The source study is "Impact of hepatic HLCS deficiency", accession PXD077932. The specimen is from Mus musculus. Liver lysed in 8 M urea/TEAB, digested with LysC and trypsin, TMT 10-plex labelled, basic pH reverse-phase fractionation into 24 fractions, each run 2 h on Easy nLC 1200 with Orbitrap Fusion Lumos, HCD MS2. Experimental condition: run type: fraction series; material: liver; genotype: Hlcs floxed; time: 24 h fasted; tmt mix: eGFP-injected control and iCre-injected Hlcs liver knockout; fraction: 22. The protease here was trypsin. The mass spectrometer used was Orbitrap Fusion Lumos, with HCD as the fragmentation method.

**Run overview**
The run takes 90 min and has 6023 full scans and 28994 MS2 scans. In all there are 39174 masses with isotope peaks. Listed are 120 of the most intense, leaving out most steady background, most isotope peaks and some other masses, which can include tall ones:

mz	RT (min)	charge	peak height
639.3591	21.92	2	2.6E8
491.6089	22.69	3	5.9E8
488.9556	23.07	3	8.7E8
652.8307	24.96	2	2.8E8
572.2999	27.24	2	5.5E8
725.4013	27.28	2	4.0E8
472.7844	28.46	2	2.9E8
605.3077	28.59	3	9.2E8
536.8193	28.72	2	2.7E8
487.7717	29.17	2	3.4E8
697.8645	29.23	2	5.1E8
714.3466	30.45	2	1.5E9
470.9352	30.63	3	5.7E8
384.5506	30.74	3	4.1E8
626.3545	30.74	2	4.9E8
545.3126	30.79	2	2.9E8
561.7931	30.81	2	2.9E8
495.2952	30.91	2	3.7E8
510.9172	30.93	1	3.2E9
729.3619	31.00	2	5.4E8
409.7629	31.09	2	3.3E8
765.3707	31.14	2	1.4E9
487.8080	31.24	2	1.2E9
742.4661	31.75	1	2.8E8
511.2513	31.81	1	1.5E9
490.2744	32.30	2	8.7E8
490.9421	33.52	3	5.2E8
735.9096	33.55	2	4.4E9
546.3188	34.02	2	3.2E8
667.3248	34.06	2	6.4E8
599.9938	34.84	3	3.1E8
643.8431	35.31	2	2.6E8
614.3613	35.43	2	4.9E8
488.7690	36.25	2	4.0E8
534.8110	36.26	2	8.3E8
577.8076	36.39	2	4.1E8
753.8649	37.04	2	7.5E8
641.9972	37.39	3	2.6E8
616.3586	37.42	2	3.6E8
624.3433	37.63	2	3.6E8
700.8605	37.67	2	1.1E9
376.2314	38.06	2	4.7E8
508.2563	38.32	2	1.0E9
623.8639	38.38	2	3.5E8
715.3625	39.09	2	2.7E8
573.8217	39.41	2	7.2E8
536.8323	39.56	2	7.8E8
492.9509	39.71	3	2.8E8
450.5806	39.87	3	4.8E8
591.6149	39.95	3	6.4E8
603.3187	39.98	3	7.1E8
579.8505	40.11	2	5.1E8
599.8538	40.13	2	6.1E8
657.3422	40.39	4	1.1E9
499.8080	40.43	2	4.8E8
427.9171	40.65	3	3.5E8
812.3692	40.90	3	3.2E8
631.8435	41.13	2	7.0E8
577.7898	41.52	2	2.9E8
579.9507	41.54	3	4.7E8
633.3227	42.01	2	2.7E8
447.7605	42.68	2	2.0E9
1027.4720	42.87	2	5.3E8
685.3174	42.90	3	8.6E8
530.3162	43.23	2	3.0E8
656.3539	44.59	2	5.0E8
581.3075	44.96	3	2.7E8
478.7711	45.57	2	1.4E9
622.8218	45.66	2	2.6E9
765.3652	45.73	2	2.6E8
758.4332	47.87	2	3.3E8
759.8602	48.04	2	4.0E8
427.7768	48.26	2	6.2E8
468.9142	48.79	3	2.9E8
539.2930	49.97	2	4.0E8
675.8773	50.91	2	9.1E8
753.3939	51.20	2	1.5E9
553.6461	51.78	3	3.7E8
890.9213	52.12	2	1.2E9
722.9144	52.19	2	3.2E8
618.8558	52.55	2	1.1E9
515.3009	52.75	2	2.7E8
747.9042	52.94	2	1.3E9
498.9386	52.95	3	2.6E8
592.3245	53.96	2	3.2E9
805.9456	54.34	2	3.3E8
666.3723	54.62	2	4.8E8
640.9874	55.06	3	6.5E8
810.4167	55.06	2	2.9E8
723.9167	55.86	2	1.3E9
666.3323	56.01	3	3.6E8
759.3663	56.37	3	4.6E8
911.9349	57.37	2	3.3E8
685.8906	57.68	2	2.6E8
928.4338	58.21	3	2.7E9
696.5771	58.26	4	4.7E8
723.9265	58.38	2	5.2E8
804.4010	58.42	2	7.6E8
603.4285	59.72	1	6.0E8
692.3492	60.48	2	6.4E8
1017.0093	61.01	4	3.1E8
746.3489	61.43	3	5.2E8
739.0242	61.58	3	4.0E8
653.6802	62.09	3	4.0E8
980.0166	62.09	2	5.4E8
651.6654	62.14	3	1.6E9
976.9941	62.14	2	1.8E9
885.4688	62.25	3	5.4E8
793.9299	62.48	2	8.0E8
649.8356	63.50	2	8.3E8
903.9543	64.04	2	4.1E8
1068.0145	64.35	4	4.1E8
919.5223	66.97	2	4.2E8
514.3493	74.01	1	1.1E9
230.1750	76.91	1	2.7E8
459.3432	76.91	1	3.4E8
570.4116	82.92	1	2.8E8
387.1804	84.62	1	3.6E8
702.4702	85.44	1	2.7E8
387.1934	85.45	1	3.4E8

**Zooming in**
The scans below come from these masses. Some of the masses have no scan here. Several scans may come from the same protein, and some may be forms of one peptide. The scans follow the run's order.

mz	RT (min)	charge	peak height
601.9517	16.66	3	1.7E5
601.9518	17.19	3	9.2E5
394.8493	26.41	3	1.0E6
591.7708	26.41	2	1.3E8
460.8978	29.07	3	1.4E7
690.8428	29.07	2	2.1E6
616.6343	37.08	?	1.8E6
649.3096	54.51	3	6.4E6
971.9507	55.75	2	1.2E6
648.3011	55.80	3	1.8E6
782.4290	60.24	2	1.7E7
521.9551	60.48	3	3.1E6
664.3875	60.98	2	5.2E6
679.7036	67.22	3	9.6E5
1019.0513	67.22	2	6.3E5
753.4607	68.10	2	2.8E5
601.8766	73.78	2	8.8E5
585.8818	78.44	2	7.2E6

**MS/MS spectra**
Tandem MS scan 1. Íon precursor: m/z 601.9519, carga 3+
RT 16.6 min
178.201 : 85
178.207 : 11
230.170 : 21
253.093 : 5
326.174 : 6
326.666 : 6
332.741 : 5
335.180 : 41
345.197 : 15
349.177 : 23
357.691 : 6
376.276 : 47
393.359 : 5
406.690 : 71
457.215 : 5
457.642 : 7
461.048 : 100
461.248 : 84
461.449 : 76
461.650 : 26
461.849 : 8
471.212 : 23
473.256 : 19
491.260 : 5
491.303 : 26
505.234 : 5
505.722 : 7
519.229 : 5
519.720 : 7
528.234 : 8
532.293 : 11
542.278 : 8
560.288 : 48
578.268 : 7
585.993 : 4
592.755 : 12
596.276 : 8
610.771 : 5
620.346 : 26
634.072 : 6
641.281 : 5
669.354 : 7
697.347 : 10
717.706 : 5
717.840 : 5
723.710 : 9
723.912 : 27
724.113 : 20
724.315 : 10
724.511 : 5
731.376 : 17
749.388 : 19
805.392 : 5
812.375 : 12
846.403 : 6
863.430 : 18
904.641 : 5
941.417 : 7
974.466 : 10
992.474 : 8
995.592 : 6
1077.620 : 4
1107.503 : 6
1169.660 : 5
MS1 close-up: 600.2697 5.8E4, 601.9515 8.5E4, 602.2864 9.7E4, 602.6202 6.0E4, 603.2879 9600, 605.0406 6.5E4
Best candidate: (+229.16)-DQSHN(+0.98)ENEEDK(+229.16) (99%)
Source protein: Bifunctional coenzyme A synthase (Coasy, Q9DBL7)
Explained peaks:
* 406.69 = b(5)++
* 560.29 = b(3)
* 376.28 = y(1)
* 620.35 = y(3)
* 491.30 = y(2)
* 349.18 = b(4)++
* 471.21 = b(6)++
* 230.17 = intact tag
* 473.26 = b(2)
* 749.39 = y(4)
* 863.43 = y(5)
* 731.38 = y(4)-H2O
* 345.20 = b(1)
* 812.38 = b(5)
* 592.76 = b(8)++
* 532.29 = a(3)
* 697.35 = b(4)
* 974.47 = y(6)-H2O
* 528.23 = b(7)++
* 596.28 = precursor-NH3+++
* 992.47 = y(6)
* 542.28 = b(3)-H2O
* 519.72 = b(7)-NH3++
* 669.35 = a(4)
* 941.42 = b(6)
* 1107.50 = y(7)
* 846.40 = y(5)-NH3
* 253.09 = HN(+0.98) internal
* 519.23 = b(7)-H2O++

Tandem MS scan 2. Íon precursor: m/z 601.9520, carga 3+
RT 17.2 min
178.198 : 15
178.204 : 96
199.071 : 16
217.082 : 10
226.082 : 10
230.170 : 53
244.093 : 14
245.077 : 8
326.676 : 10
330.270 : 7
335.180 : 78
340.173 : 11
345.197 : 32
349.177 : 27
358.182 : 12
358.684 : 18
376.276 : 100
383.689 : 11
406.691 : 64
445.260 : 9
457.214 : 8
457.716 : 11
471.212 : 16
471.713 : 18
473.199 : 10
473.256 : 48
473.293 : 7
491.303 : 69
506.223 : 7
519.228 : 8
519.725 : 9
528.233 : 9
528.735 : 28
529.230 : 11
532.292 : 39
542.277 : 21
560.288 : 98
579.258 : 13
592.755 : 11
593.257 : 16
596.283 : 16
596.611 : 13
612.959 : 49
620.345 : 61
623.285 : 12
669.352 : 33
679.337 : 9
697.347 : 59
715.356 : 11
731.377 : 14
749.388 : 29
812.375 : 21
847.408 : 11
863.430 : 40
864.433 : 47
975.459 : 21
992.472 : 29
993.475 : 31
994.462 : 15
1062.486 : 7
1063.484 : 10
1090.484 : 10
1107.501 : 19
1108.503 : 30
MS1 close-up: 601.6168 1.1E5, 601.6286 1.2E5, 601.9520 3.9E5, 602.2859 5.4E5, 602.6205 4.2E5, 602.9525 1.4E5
Same precursor as scan 1. Recurring here: that scan's b(8)++, y(1), y(2), y(3), y(4), y(5), y(6) and y(7).
Best candidate: (+229.16)-DQSHN(+0.98)ENEEDK(+229.16) (99%)
Source protein: Bifunctional coenzyme A synthase (Coasy, Q9DBL7)
Explained peaks:
* 376.28 = y(1)
* 560.29 = b(3)
* 491.30 = y(2)
* 406.69 = b(5)++
* 620.35 = y(3)
* 697.35 = b(4)
* 230.17 = intact tag
* 473.26 = b(2)
* 863.43 = y(5)
* 532.29 = a(3)
* 669.35 = a(4)
* 345.20 = b(1)
* 993.48 = y(6) isotope
* 992.47 = y(6)
* 749.39 = y(4)
* 349.18 = b(4)++
* 542.28 = b(3)-H2O
* 812.38 = b(5)
* 1107.50 = y(7)
* 471.71 = b(6)++ isotope
* 471.21 = b(6)++
* 593.26 = b(8)++ isotope
* 244.09 = EN internal
* 731.38 = y(4)-H2O
* 340.17 = b(4)-H2O++
* 592.76 = b(8)++
* 217.08 = N(+0.98)E-CO internal
* 226.08 = EN-H2O internal
* 1090.48 = y(7)-NH3
* 679.34 = b(4)-H2O
* 528.23 = b(7)++
* 519.73 = b(7)-NH3++
* 445.26 = a(2)
* 519.23 = b(7)-H2O++
* 245.08 = N(+0.98)E internal
* 473.29 = y(2)-H2O

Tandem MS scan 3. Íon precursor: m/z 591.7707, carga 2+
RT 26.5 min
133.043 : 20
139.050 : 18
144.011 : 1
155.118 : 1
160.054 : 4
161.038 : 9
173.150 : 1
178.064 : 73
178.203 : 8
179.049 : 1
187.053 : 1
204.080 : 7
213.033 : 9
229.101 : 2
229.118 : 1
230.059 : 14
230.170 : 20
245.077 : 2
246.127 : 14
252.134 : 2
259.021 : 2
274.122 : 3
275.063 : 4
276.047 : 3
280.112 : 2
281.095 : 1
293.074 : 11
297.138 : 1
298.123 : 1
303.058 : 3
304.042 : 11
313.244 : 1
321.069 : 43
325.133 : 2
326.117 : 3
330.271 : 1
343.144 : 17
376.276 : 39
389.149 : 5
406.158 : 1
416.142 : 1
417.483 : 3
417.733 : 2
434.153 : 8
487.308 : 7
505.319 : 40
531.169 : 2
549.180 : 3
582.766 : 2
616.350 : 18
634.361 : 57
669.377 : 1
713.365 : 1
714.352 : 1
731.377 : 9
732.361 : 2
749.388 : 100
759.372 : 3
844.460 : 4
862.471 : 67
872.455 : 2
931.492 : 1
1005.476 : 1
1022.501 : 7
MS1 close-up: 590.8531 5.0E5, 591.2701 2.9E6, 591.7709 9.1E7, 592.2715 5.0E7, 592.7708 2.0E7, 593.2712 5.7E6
Best candidate: C(+57.02)C(+57.02)LDEEK(+229.16) (99%)
Source protein: Aldehyde oxidase 3 (Aox3, G3X982)
Explained peaks:
* 749.39 = y(4)
* 862.47 = y(5)
* 634.36 = y(3)
* 321.07 = b(2)
* 505.32 = y(2)
* 376.28 = y(1)
* 230.17 = intact tag
* 133.04 = a(1)
* 616.35 = y(3)-H2O
* 246.13 = C(+57.02)L-CO internal
* 293.07 = a(2)
* 731.38 = y(4)-H2O
* 434.15 = b(3)
* 1022.50 = y(6)
* 487.31 = y(2)-H2O
* 389.15 = C(+57.02)LD internal
* 844.46 = y(5)-H2O
* 303.06 = b(2)-H2O
* 274.12 = C(+57.02)L internal
* 549.18 = b(4)
* 732.36 = y(4)-NH3
* 531.17 = b(4)-H2O
* 245.08 = DE internal
* 582.77 = precursor-H2O++
* 416.14 = b(3)-H2O
* 229.12 = LD internal
* 406.16 = a(3)
* 1005.48 = y(6)-NH3

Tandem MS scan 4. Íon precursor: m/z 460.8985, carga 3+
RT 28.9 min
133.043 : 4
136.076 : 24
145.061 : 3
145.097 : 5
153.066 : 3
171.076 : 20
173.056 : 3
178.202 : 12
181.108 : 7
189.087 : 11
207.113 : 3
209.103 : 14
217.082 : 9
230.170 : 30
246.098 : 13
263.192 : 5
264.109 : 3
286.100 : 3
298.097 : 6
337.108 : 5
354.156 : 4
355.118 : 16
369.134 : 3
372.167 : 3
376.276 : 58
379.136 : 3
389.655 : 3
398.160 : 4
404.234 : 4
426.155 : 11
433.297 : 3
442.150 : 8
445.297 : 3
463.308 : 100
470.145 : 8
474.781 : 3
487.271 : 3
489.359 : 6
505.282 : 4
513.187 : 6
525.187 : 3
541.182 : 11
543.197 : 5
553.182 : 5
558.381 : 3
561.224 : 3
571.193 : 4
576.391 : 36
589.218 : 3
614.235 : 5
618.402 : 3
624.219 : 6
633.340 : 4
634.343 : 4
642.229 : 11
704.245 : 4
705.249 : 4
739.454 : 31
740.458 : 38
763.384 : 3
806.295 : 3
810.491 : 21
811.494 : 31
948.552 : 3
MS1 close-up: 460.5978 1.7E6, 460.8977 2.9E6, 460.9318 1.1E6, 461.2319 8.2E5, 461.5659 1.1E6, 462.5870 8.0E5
Best candidate: TDGC(+57.02)HAYLSK(+229.16) (99%)
Source protein: Adenylyl cyclase-associated protein 1 (Cap1, P40124)
Explained peaks:
* 463.31 = y(2)
* 376.28 = y(1)
* 576.39 = y(3)
* 739.45 = y(4)
* 230.17 = intact tag
* 136.08 = imm Y
* 810.49 = y(5)
* 355.12 = GC(+57.02)H internal
* 209.10 = HA internal
* 426.16 = GC(+57.02)HA internal
* 642.23 = b(6)
* 189.09 = a(2)
* 217.08 = b(2)
* 470.15 = DGC(+57.02)H internal
* 181.11 = HA-CO internal
* 624.22 = b(6)-H2O
* 298.10 = C(+57.02)H internal
* 553.18 = b(5)-H2O
* 614.24 = a(6)
* 543.20 = a(5)
* 571.19 = b(5)
* 133.04 = imm C(cam)
* 372.17 = HAY internal
* 445.30 = y(2)-H2O
* 558.38 = y(3)-H2O
* 286.10 = b(5)++
* 145.06 = DG-CO internal
* 173.06 = DG internal
* 369.13 = C(+57.02)HA internal

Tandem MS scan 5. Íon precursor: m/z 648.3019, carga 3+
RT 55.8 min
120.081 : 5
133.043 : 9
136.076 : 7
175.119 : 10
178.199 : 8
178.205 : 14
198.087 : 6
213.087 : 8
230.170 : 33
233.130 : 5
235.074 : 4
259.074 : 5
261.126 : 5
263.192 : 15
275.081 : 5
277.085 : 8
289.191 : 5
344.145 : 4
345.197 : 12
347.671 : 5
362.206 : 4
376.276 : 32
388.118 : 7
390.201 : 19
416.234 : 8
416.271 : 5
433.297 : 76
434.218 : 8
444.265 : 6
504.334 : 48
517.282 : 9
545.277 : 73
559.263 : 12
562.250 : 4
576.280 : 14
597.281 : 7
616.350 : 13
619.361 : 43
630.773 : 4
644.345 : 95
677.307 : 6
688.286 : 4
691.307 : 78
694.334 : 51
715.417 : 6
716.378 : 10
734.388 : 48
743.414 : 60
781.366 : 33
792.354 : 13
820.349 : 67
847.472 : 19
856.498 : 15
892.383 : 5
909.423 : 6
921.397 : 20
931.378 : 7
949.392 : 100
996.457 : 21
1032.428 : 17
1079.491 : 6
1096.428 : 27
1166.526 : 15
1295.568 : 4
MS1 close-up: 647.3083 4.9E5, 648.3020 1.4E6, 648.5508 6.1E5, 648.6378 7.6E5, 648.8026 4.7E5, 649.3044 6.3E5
Best candidate: (+229.16)-C(+57.02)WDEEM(+15.99)LDDAGK(+229.16) (99%)
Source protein: Aldehyde oxidase 3 (Aox3, G3X982)
Explained peaks:
* 949.39 = b(5)
* 691.31 = b(3)
* 433.30 = y(2)
* 820.35 = b(4)
* 504.33 = y(3)
* 734.39 = y(5)
* 619.36 = y(4)
* 230.17 = intact tag
* 376.28 = y(1)
* 1096.43 = b(6)
* 921.40 = a(5)
* 390.20 = b(1)
* 847.47 = y(6)
* 1032.43 = b(6)-CH4SO
* 576.28 = b(2)
* 792.35 = a(4)
* 716.38 = y(5)-H2O
* 133.04 = imm C(cam)
* 277.09 = EM(+15.99) internal
* 931.38 = b(5)-H2O
* 261.13 = M(+15.99)L internal
* 259.07 = EM(+15.99)-H2O internal
* 233.13 = M(+15.99)L-CO internal
* 416.27 = y(2)-NH3
* 344.15 = LDD internal
* 362.21 = a(1)

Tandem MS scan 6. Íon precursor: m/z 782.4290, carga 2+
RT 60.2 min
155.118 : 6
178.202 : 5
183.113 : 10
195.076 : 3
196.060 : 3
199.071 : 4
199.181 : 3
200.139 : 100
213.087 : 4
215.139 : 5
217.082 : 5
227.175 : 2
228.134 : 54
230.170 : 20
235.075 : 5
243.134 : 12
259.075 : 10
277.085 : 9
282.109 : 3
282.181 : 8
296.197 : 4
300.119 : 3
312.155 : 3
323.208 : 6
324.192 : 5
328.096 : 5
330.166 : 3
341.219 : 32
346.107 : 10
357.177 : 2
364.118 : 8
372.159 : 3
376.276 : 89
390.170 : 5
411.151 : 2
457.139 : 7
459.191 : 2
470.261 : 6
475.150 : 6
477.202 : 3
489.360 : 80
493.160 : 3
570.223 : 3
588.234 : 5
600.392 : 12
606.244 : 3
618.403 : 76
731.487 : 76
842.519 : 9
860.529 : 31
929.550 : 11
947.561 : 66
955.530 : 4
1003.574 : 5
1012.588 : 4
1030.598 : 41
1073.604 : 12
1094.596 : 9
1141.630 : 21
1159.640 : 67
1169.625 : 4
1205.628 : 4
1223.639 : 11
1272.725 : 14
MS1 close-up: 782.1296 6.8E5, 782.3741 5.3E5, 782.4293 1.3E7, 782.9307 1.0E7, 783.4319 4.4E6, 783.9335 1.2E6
Best candidate: NLIEM(+15.99)SELEIK(+229.16) (99%)
Source protein: Sorting nexin-5 (Snx5, Q9D8U8)
Explained peaks:
* 200.14 = a(2)
* 376.28 = y(1)
* 489.36 = y(2)
* 731.49 = y(4)
* 618.40 = y(3)
* 1159.64 = y(8)-CH4SO
* 947.56 = y(6)
* 228.13 = b(2)
* 1030.60 = y(7)-CH4SO
* 341.22 = b(3)
* 860.53 = y(5)
* 230.17 = intact tag
* 1272.73 = y(9)-CH4SO
* 600.39 = y(3)-H2O
* 243.13 = IE internal
* 929.55 = y(6)-H2O
* 1223.64 = y(8)
* 259.08 = EM(+15.99)-H2O internal
* 346.11 = EM(+15.99)S-H2O internal
* 842.52 = y(5)-H2O
* 277.09 = EM(+15.99) internal
* 1094.60 = y(7)
* 364.12 = EM(+15.99)S internal
* 470.26 = b(4)
* 323.21 = b(3)-H2O
* 217.08 = SE internal
* 324.19 = b(3)-NH3
* 235.08 = M(+15.99)S internal
* 215.14 = IE-CO internal
* 390.17 = IEM(+15.99) internal
* 199.07 = SE-H2O internal
* 1205.63 = y(8)-H2O
* 330.17 = SEL internal
* 199.18 = LI-CO internal
* 477.20 = IEM(+15.99)S internal
* 312.16 = SEL-H2O internal
* 493.16 = EM(+15.99)SE internal
* 372.16 = IEM(+15.99)-H2O internal
* 227.18 = LI internal

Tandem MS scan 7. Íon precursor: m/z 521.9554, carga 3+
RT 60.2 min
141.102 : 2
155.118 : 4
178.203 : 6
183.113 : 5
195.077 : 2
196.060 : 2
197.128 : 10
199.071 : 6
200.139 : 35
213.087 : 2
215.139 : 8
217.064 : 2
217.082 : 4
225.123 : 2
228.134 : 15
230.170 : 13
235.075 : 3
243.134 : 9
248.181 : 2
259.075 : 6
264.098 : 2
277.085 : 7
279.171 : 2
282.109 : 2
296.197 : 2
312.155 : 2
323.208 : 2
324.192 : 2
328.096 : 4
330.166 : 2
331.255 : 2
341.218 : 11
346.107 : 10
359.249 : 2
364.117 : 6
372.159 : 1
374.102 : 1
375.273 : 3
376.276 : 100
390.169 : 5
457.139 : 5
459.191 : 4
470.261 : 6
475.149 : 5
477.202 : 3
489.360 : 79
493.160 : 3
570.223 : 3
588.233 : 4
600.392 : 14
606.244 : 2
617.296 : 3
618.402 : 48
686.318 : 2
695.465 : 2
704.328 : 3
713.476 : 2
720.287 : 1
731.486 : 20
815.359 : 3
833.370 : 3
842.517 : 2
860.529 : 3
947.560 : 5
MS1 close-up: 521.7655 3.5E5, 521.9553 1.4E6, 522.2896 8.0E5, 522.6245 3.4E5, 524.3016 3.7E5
The same neutral mass as scan 6, at another charge and at about the same time. The peaks in common include scan 6's b(3), b(4), y(1), y(2), y(3), y(4), y(5) and y(6).
Best candidate: NLIEM(+15.99)SELEIK(+229.16) (99%)
Source protein: Sorting nexin-5 (Snx5, Q9D8U8)
Explained peaks:
* 376.28 = y(1)
* 489.36 = y(2)
* 618.40 = y(3)
* 200.14 = a(2)
* 731.49 = y(4)
* 228.13 = b(2)
* 600.39 = y(3)-H2O
* 230.17 = intact tag
* 341.22 = b(3)
* 346.11 = EM(+15.99)S-H2O internal
* 243.13 = IE internal
* 215.14 = IE-CO internal
* 277.09 = EM(+15.99) internal
* 259.08 = EM(+15.99)-H2O internal
* 364.12 = EM(+15.99)S internal
* 199.07 = SE-H2O internal
* 470.26 = b(4)
* 947.56 = y(6)
* 390.17 = IEM(+15.99) internal
* 217.08 = SE internal
* 617.30 = b(5)
* 235.08 = M(+15.99)S internal
* 493.16 = EM(+15.99)SE internal
* 815.36 = b(7)-H2O
* 477.20 = IEM(+15.99)S internal
* 704.33 = b(6)
* 833.37 = b(7)
* 860.53 = y(5)
* 686.32 = b(6)-H2O
* 842.52 = y(5)-H2O
* 359.25 = y(1)-NH3
* 217.06 = M(+15.99)S-H2O internal
* 312.16 = SEL-H2O internal
* 324.19 = b(3)-NH3
* 225.12 = IE-H2O internal
* 323.21 = b(3)-H2O
* 330.17 = SEL internal
* 713.48 = y(4)-H2O
* 372.16 = IEM(+15.99)-H2O internal

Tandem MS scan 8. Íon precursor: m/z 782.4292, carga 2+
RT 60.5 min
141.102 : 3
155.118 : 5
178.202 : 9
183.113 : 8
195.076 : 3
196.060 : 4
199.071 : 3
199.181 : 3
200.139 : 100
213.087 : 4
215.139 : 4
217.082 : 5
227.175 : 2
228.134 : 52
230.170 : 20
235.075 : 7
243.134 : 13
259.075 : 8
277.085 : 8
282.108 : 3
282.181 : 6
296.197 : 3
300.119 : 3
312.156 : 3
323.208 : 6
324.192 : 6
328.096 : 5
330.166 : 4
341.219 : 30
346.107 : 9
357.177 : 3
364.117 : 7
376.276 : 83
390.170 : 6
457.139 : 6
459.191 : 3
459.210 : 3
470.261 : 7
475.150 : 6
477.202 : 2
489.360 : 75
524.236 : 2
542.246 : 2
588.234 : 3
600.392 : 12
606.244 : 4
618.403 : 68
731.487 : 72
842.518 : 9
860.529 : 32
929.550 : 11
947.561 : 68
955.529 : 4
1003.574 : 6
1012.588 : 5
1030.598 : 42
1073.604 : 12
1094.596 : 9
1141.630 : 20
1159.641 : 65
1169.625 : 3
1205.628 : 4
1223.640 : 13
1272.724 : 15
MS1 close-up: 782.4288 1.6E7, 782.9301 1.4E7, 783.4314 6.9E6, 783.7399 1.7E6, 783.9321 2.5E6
The same precursor as scan 6 and at about the same time. Recurring here: scan 6's y(1), y(2), y(3), y(4), y(5), y(6), y(7) and y(8).
Best candidate: NLIEM(+15.99)SELEIK(+229.16) (99%)
Source protein: Sorting nexin-5 (Snx5, Q9D8U8)
Explained peaks:
* 200.14 = a(2)
* 376.28 = y(1)
* 489.36 = y(2)
* 731.49 = y(4)
* 618.40 = y(3)
* 947.56 = y(6)
* 1159.64 = y(8)-CH4SO
* 228.13 = b(2)
* 1030.60 = y(7)-CH4SO
* 860.53 = y(5)
* 341.22 = b(3)
* 230.17 = intact tag
* 1272.72 = y(9)-CH4SO
* 1223.64 = y(8)
* 243.13 = IE internal
* 600.39 = y(3)-H2O
* 929.55 = y(6)-H2O
* 1094.60 = y(7)
* 346.11 = EM(+15.99)S-H2O internal
* 842.52 = y(5)-H2O
* 259.08 = EM(+15.99)-H2O internal
* 277.09 = EM(+15.99) internal
* 364.12 = EM(+15.99)S internal
* 235.08 = M(+15.99)S internal
* 470.26 = b(4)
* 390.17 = IEM(+15.99) internal
* 324.19 = b(3)-NH3
* 323.21 = b(3)-H2O
* 217.08 = SE internal
* 330.17 = SEL internal
* 215.14 = IE-CO internal
* 1205.63 = y(8)-H2O
* 199.18 = LI-CO internal
* 199.07 = SE-H2O internal
* 459.21 = SELE internal
* 312.16 = SEL-H2O internal
* 477.20 = IEM(+15.99)S internal
* 227.18 = LI internal

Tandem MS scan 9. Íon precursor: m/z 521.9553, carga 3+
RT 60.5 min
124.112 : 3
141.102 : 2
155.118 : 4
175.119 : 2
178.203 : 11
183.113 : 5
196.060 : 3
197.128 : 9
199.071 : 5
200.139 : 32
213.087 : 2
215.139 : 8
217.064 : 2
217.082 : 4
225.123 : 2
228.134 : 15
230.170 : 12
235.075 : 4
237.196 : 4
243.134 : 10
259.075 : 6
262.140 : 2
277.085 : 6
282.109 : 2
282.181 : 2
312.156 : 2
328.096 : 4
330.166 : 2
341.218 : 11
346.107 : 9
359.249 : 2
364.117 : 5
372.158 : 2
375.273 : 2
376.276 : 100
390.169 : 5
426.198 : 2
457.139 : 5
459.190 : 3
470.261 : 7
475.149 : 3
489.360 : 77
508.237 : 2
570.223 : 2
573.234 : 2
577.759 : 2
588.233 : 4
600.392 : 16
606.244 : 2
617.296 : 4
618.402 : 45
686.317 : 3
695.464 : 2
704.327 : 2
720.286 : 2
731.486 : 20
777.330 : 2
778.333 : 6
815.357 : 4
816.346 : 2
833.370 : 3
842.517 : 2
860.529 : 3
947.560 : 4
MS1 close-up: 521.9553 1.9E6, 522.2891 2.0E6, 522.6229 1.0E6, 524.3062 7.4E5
The same neutral mass as scan 8, at another charge and at about the same time. Recurring here: that scan's b(3), b(4), y(1), y(2), y(3), y(4), y(5) and y(6).
Best candidate: NLIEM(+15.99)SELEIK(+229.16) (99%)
Source protein: Sorting nexin-5 (Snx5, Q9D8U8)
Explained peaks:
* 376.28 = y(1)
* 489.36 = y(2)
* 618.40 = y(3)
* 200.14 = a(2)
* 731.49 = y(4)
* 600.39 = y(3)-H2O
* 228.13 = b(2)
* 230.17 = intact tag
* 341.22 = b(3)
* 243.13 = IE internal
* 346.11 = EM(+15.99)S-H2O internal
* 215.14 = IE-CO internal
* 470.26 = b(4)
* 259.08 = EM(+15.99)-H2O internal
* 277.09 = EM(+15.99) internal
* 199.07 = SE-H2O internal
* 390.17 = IEM(+15.99) internal
* 364.12 = EM(+15.99)S internal
* 947.56 = y(6)
* 235.08 = M(+15.99)S internal
* 815.36 = b(7)-H2O
* 617.30 = b(5)
* 217.08 = SE internal
* 686.32 = b(6)-H2O
* 833.37 = b(7)
* 860.53 = y(5)
* 217.06 = M(+15.99)S-H2O internal
* 704.33 = b(6)
* 330.17 = SEL internal
* 842.52 = y(5)-H2O
* 359.25 = y(1)-NH3
* 312.16 = SEL-H2O internal
* 225.12 = IE-H2O internal
* 816.35 = b(7)-NH3
* 372.16 = IEM(+15.99)-H2O internal

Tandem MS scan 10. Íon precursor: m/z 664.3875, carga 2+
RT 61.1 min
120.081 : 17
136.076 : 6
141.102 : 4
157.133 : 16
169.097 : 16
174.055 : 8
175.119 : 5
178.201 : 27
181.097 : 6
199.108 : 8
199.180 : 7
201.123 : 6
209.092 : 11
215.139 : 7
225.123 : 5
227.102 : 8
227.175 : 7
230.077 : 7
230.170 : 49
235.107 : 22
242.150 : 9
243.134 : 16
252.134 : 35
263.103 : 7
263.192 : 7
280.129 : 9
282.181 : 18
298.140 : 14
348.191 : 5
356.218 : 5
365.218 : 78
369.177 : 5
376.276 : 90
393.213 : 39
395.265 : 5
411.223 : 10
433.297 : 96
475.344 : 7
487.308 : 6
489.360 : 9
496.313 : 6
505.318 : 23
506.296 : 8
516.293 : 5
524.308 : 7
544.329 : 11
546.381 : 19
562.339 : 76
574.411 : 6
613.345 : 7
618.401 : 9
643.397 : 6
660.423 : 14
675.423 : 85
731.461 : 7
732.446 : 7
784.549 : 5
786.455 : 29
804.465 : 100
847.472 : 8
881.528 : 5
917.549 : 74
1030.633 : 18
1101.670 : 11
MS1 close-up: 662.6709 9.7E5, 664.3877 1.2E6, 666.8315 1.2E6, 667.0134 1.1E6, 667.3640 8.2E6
Best candidate: EPALLELEGK(+229.16) (99%)
Source protein: Adenylyl cyclase-associated protein 1 (Cap1, P40124)
Explained peaks:
* 804.47 = y(5)
* 433.30 = y(2)
* 376.28 = y(1)
* 675.42 = y(4)
* 562.34 = y(3)
* 917.55 = y(6)
* 230.17 = intact tag
* 393.21 = b(4)-H2O
* 786.46 = y(5)-H2O
* 1030.63 = y(7)
* 282.18 = PAL internal
* 169.10 = PA internal
* 243.13 = LE internal
* 298.14 = b(3)
* 544.33 = y(3)-H2O
* 1101.67 = y(8)
* 209.09 = b(2)-H2O
* 411.22 = b(4)
* 280.13 = b(3)-H2O
* 199.11 = a(2)
* 506.30 = b(5)-H2O
* 227.10 = b(2)
* 199.18 = LL-CO internal
* 524.31 = b(5)
* 227.18 = LL internal
* 215.14 = LE-CO internal
* 496.31 = a(5)
* 356.22 = LLE internal
* 225.12 = LE-H2O internal
* 395.27 = PALL internal
* 141.10 = PA-CO internal

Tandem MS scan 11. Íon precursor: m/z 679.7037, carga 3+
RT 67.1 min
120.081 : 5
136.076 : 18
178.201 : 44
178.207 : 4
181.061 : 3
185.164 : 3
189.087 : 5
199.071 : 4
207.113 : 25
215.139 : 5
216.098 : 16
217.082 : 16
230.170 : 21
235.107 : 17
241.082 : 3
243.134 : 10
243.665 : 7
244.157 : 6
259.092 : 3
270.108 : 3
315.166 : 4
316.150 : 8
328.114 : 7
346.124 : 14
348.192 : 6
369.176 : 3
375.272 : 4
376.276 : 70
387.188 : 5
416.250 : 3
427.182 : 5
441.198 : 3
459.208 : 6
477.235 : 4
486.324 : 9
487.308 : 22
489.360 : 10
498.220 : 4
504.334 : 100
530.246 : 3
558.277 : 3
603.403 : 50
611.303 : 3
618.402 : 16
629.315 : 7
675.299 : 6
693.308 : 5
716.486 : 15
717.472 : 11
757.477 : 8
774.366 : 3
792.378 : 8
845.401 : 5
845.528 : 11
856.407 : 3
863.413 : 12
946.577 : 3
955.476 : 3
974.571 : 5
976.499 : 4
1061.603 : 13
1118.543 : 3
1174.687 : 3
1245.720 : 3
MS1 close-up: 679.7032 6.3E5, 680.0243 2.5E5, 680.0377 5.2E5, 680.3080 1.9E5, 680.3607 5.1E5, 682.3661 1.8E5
Best candidate: AYLESEVAISEELVQK(+229.16) (99%)
Source protein: Reticulon-4 (Rtn4, Q99P72)
Explained peaks:
* 504.33 = y(2)
* 376.28 = y(1)
* 603.40 = y(3)
* 207.11 = a(2)
* 487.31 = y(2)-NH3
* 230.17 = intact tag
* 136.08 = imm Y
* 235.11 = b(2)
* 217.08 = ES internal
* 716.49 = y(4)
* 346.12 = ESE internal
* 1061.60 = y(7)
* 863.41 = b(8)
* 845.53 = y(5)
* 243.13 = LE internal
* 486.32 = y(2)-H2O
* 316.15 = SEV internal
* 792.38 = b(7)
* 328.11 = ESE-H2O internal
* 244.16 = y(2)-NH3++
* 675.30 = b(6)-H2O
* 348.19 = b(3)
* 459.21 = LESE internal
* 693.31 = b(6)
* 387.19 = SEVA internal
* 189.09 = ES-CO internal
* 974.57 = y(6)
* 215.14 = LE-CO internal
* 845.40 = b(8)-H2O
* 477.24 = b(4)
* 976.50 = b(9)
* 199.07 = ES-H2O internal
* 774.37 = b(7)-H2O
* 1245.72 = y(9)
* 259.09 = EE internal
* 1174.69 = y(8)
* 241.08 = EE-H2O internal

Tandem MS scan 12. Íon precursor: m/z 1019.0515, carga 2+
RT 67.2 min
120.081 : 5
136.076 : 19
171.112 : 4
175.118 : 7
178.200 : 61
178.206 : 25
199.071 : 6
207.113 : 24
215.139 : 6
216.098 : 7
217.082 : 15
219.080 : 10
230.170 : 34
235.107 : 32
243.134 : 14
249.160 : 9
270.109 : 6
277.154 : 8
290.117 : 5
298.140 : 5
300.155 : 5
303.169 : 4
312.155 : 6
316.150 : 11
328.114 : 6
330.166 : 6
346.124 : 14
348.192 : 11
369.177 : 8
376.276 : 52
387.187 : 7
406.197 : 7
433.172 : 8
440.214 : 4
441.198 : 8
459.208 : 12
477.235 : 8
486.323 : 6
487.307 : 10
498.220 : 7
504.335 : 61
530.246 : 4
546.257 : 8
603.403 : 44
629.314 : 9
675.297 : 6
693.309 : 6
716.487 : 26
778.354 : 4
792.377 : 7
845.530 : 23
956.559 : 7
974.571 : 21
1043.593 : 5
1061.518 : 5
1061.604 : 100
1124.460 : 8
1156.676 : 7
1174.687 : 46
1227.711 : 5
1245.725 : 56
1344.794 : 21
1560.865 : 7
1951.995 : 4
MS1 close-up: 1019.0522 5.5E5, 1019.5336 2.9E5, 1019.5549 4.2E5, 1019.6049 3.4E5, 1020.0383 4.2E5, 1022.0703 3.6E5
The same neutral mass as scan 11, in a different charge state and at about the same time. Shared peaks include that scan's y(2), y(3), y(4), y(5), y(6), y(7), y(8) and y(9).
Best candidate: AYLESEVAISEELVQK(+229.16) (99%)
Source protein: Reticulon-4 (Rtn4, Q99P72)
Explained peaks:
* 1061.60 = y(7)
* 504.34 = y(2)
* 1245.73 = y(9)
* 376.28 = y(1)
* 1174.69 = y(8)
* 603.40 = y(3)
* 230.17 = intact tag
* 235.11 = b(2)
* 716.49 = y(4)
* 207.11 = a(2)
* 845.53 = y(5)
* 1344.79 = y(10)
* 974.57 = y(6)
* 136.08 = imm Y
* 217.08 = ES internal
* 243.13 = LE internal
* 346.12 = ESE internal
* 459.21 = LESE internal
* 316.15 = SEV internal
* 348.19 = b(3)
* 487.31 = y(2)-NH3
* 249.16 = YL-CO internal
* 477.24 = b(4)
* 546.26 = b(5)-H2O
* 277.15 = YL internal
* 1560.87 = y(12)
* 406.20 = YLE internal
* 387.19 = SEVA internal
* 956.56 = y(6)-H2O
* 792.38 = b(7)
* 1156.68 = y(8)-H2O
* 328.11 = ESE-H2O internal
* 693.31 = b(6)
* 215.14 = LE-CO internal
* 675.30 = b(6)-H2O
* 312.16 = LES-H2O internal
* 330.17 = LES internal
* 486.32 = y(2)-H2O
* 199.07 = ES-H2O internal
* 1227.71 = y(9)-H2O
* 298.14 = SEV-H2O internal
* 300.16 = EVA internal
* 1043.59 = y(7)-H2O
* 171.11 = VA internal

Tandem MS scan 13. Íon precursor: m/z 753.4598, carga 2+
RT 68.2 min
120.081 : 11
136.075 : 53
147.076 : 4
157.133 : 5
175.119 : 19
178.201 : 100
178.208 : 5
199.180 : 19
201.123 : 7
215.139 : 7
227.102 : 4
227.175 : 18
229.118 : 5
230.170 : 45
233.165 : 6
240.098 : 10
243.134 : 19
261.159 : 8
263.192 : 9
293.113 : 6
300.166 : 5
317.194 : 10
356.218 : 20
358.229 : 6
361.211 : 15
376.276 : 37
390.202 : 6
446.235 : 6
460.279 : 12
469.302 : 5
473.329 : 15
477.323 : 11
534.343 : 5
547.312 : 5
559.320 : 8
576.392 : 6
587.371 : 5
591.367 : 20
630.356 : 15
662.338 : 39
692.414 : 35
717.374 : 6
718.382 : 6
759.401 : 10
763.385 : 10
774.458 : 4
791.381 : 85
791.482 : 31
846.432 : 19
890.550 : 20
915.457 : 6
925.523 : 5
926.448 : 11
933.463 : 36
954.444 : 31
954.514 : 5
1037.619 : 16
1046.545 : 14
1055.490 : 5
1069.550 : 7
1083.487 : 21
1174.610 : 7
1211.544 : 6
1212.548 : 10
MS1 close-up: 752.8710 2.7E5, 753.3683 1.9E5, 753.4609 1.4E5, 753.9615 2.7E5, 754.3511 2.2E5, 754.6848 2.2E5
Best candidate: ILELFVVTNTK(+229.16) (99%)
Source protein: Aldehyde oxidase 3 (Aox3, G3X982)
Explained peaks:
* 230.17 = intact tag
* 376.28 = y(1)
* 692.41 = y(4)
* 791.48 = y(5)
* 356.22 = b(3)
* 890.55 = y(6)
* 591.37 = y(3)
* 199.18 = a(2)
* 227.18 = b(2)
* 1037.62 = y(7)
* 120.08 = imm F
* 477.32 = y(2)
* 390.20 = ELF internal
* 469.30 = b(4)
* 774.46 = y(5)-NH3

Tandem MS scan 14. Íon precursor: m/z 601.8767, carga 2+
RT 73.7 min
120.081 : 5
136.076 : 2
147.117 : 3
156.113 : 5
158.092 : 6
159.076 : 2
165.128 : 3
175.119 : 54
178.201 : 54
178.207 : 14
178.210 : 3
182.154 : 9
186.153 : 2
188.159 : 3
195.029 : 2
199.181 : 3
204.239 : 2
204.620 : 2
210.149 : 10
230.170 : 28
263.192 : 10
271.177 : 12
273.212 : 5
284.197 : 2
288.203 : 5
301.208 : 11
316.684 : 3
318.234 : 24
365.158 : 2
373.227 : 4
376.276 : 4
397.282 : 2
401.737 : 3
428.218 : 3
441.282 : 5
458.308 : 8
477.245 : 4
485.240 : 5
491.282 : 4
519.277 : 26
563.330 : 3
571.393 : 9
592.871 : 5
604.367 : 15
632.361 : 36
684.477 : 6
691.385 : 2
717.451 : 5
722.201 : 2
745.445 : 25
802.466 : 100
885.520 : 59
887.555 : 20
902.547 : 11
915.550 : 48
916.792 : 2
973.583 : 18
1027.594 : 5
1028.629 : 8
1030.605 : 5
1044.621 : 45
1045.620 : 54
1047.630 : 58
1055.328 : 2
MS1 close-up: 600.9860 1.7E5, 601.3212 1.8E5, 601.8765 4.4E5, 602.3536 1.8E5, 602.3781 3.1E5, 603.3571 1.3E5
Best candidate: (+229.16)-AW(+31.99)LLGLLR (90%)
Source protein: Glycine N-methyltransferase (Gnmt, Q9QXF8)
Explained peaks:
* 802.47 = b(5)
* 885.52 = y(7)-NH3
* 175.12 = y(1)
* 915.55 = b(6)
* 632.36 = b(3)
* 230.17 = intact tag
* 519.28 = b(2)
* 745.45 = b(4)
* 887.56 = a(6)
* 604.37 = a(3)
* 271.18 = y(2)-NH3
* 902.55 = y(7)
* 301.21 = b(1)
* 571.39 = y(5)
* 458.31 = y(4)
* 1028.63 = b(7)
* 158.09 = y(1)-NH3
* 684.48 = y(6)
* 273.21 = a(1)
* 441.28 = y(4)-NH3
* 717.45 = a(4)
* 288.20 = y(2)
* 592.87 = precursor-H2O++
* 491.28 = a(2)
* 284.20 = LLG internal
* 397.28 = LLGL internal

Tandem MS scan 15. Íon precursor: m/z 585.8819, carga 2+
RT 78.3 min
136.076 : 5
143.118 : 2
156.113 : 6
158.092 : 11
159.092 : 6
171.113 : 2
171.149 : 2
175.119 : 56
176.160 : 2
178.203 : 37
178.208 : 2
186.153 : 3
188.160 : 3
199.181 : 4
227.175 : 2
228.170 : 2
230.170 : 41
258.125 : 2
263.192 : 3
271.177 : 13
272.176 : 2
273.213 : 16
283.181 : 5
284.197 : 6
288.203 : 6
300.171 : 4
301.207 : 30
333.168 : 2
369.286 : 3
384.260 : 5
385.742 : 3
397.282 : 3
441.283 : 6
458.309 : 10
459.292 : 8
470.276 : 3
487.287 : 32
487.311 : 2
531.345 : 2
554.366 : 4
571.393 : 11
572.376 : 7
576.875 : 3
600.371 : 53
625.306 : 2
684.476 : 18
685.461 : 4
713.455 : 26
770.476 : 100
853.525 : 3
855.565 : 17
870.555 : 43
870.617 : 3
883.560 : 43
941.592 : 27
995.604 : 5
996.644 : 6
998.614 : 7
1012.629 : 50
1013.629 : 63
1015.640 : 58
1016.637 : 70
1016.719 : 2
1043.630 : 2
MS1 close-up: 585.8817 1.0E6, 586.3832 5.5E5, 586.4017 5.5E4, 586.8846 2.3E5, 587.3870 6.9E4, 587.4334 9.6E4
Compared with scan 14, this peptide measures about 31.99 Da lighter. The peaks in common include scan 14's b(1), y(1), y(2), y(4), y(5) and y(6). Shifted by that mass: that scan's b(2) to 487.29, b(3) to 600.37, b(4) to 713.46, b(5) to 770.48, b(6) to 883.56.
Best candidate: (+229.16)-AWLLGLLR (99%)
Source protein: Glycine N-methyltransferase (Gnmt, Q9QXF8)
Explained peaks:
* 770.48 = b(5)
* 175.12 = y(1)
* 600.37 = b(3)
* 870.56 = y(7)
* 883.56 = b(6)
* 230.17 = intact tag
* 487.29 = b(2)
* 301.21 = b(1)
* 713.46 = b(4)
* 684.48 = y(6)
* 855.57 = a(6)
* 273.21 = a(1)
* 271.18 = y(2)-NH3
* 571.39 = y(5)
* 158.09 = y(1)-NH3
* 458.31 = y(4)
* 459.29 = a(2)
* 572.38 = a(3)
* 284.20 = LLG internal
* 159.09 = imm W
* 288.20 = y(2)
* 996.64 = b(7)
* 441.28 = y(4)-NH3
* 384.26 = y(3)-NH3
* 300.17 = WL internal
* 199.18 = LL-CO internal
* 685.46 = a(4)
* 554.37 = y(5)-NH3
* 576.88 = precursor-H2O++
* 470.28 = WLLG internal
* 397.28 = LLGL internal
* 853.53 = y(7)-NH3
* 272.18 = WL-CO internal
* 171.11 = LG internal
* 227.18 = LL internal
* 143.12 = LG-CO internal

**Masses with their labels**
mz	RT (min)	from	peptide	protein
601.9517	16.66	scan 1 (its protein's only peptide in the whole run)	(+229.16)-DQSHN(+0.98)ENEEDK(+229.16)	Coasy (rests on one peptide)
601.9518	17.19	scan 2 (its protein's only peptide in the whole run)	(+229.16)-DQSHN(+0.98)ENEEDK(+229.16)	Coasy (rests on one peptide)
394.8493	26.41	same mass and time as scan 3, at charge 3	C(+57.02)C(+57.02)LDEEK(+229.16)	Aox3
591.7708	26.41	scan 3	C(+57.02)C(+57.02)LDEEK(+229.16)	Aox3
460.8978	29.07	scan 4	TDGC(+57.02)HAYLSK(+229.16)	Cap1
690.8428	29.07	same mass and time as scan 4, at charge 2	TDGC(+57.02)HAYLSK(+229.16)	Cap1
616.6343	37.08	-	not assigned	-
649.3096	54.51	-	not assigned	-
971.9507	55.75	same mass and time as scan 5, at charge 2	(+229.16)-C(+57.02)WDEEM(+15.99)LDDAGK(+229.16)	Aox3
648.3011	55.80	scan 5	(+229.16)-C(+57.02)WDEEM(+15.99)LDDAGK(+229.16)	Aox3
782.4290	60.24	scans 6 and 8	NLIEM(+15.99)SELEIK(+229.16)	Snx5
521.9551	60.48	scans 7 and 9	NLIEM(+15.99)SELEIK(+229.16)	Snx5
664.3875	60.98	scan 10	EPALLELEGK(+229.16)	Cap1
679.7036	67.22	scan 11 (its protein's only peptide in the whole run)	AYLESEVAISEELVQK(+229.16)	Rtn4 (rests on one peptide)
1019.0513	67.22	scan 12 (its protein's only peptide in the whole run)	AYLESEVAISEELVQK(+229.16)	Rtn4 (rests on one peptide)
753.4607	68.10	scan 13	ILELFVVTNTK(+229.16)	Aox3
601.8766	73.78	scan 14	(+229.16)-AW(+31.99)LLGLLR	Gnmt
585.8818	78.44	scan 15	(+229.16)-AWLLGLLR	Gnmt

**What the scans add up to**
- Scans 3, 5 and 13: 3 peptides of Aldehyde oxidase 3 (Aox3, G3X982). These scans cover residues 182-188, 291-301 and 484-495 of its 1335 residues.
- Scans 4 and 10: 2 peptides of Adenylyl cyclase-associated protein 1 (Cap1, P40124). These scans cover residues 317-326 and 412-421 of its 474 residues.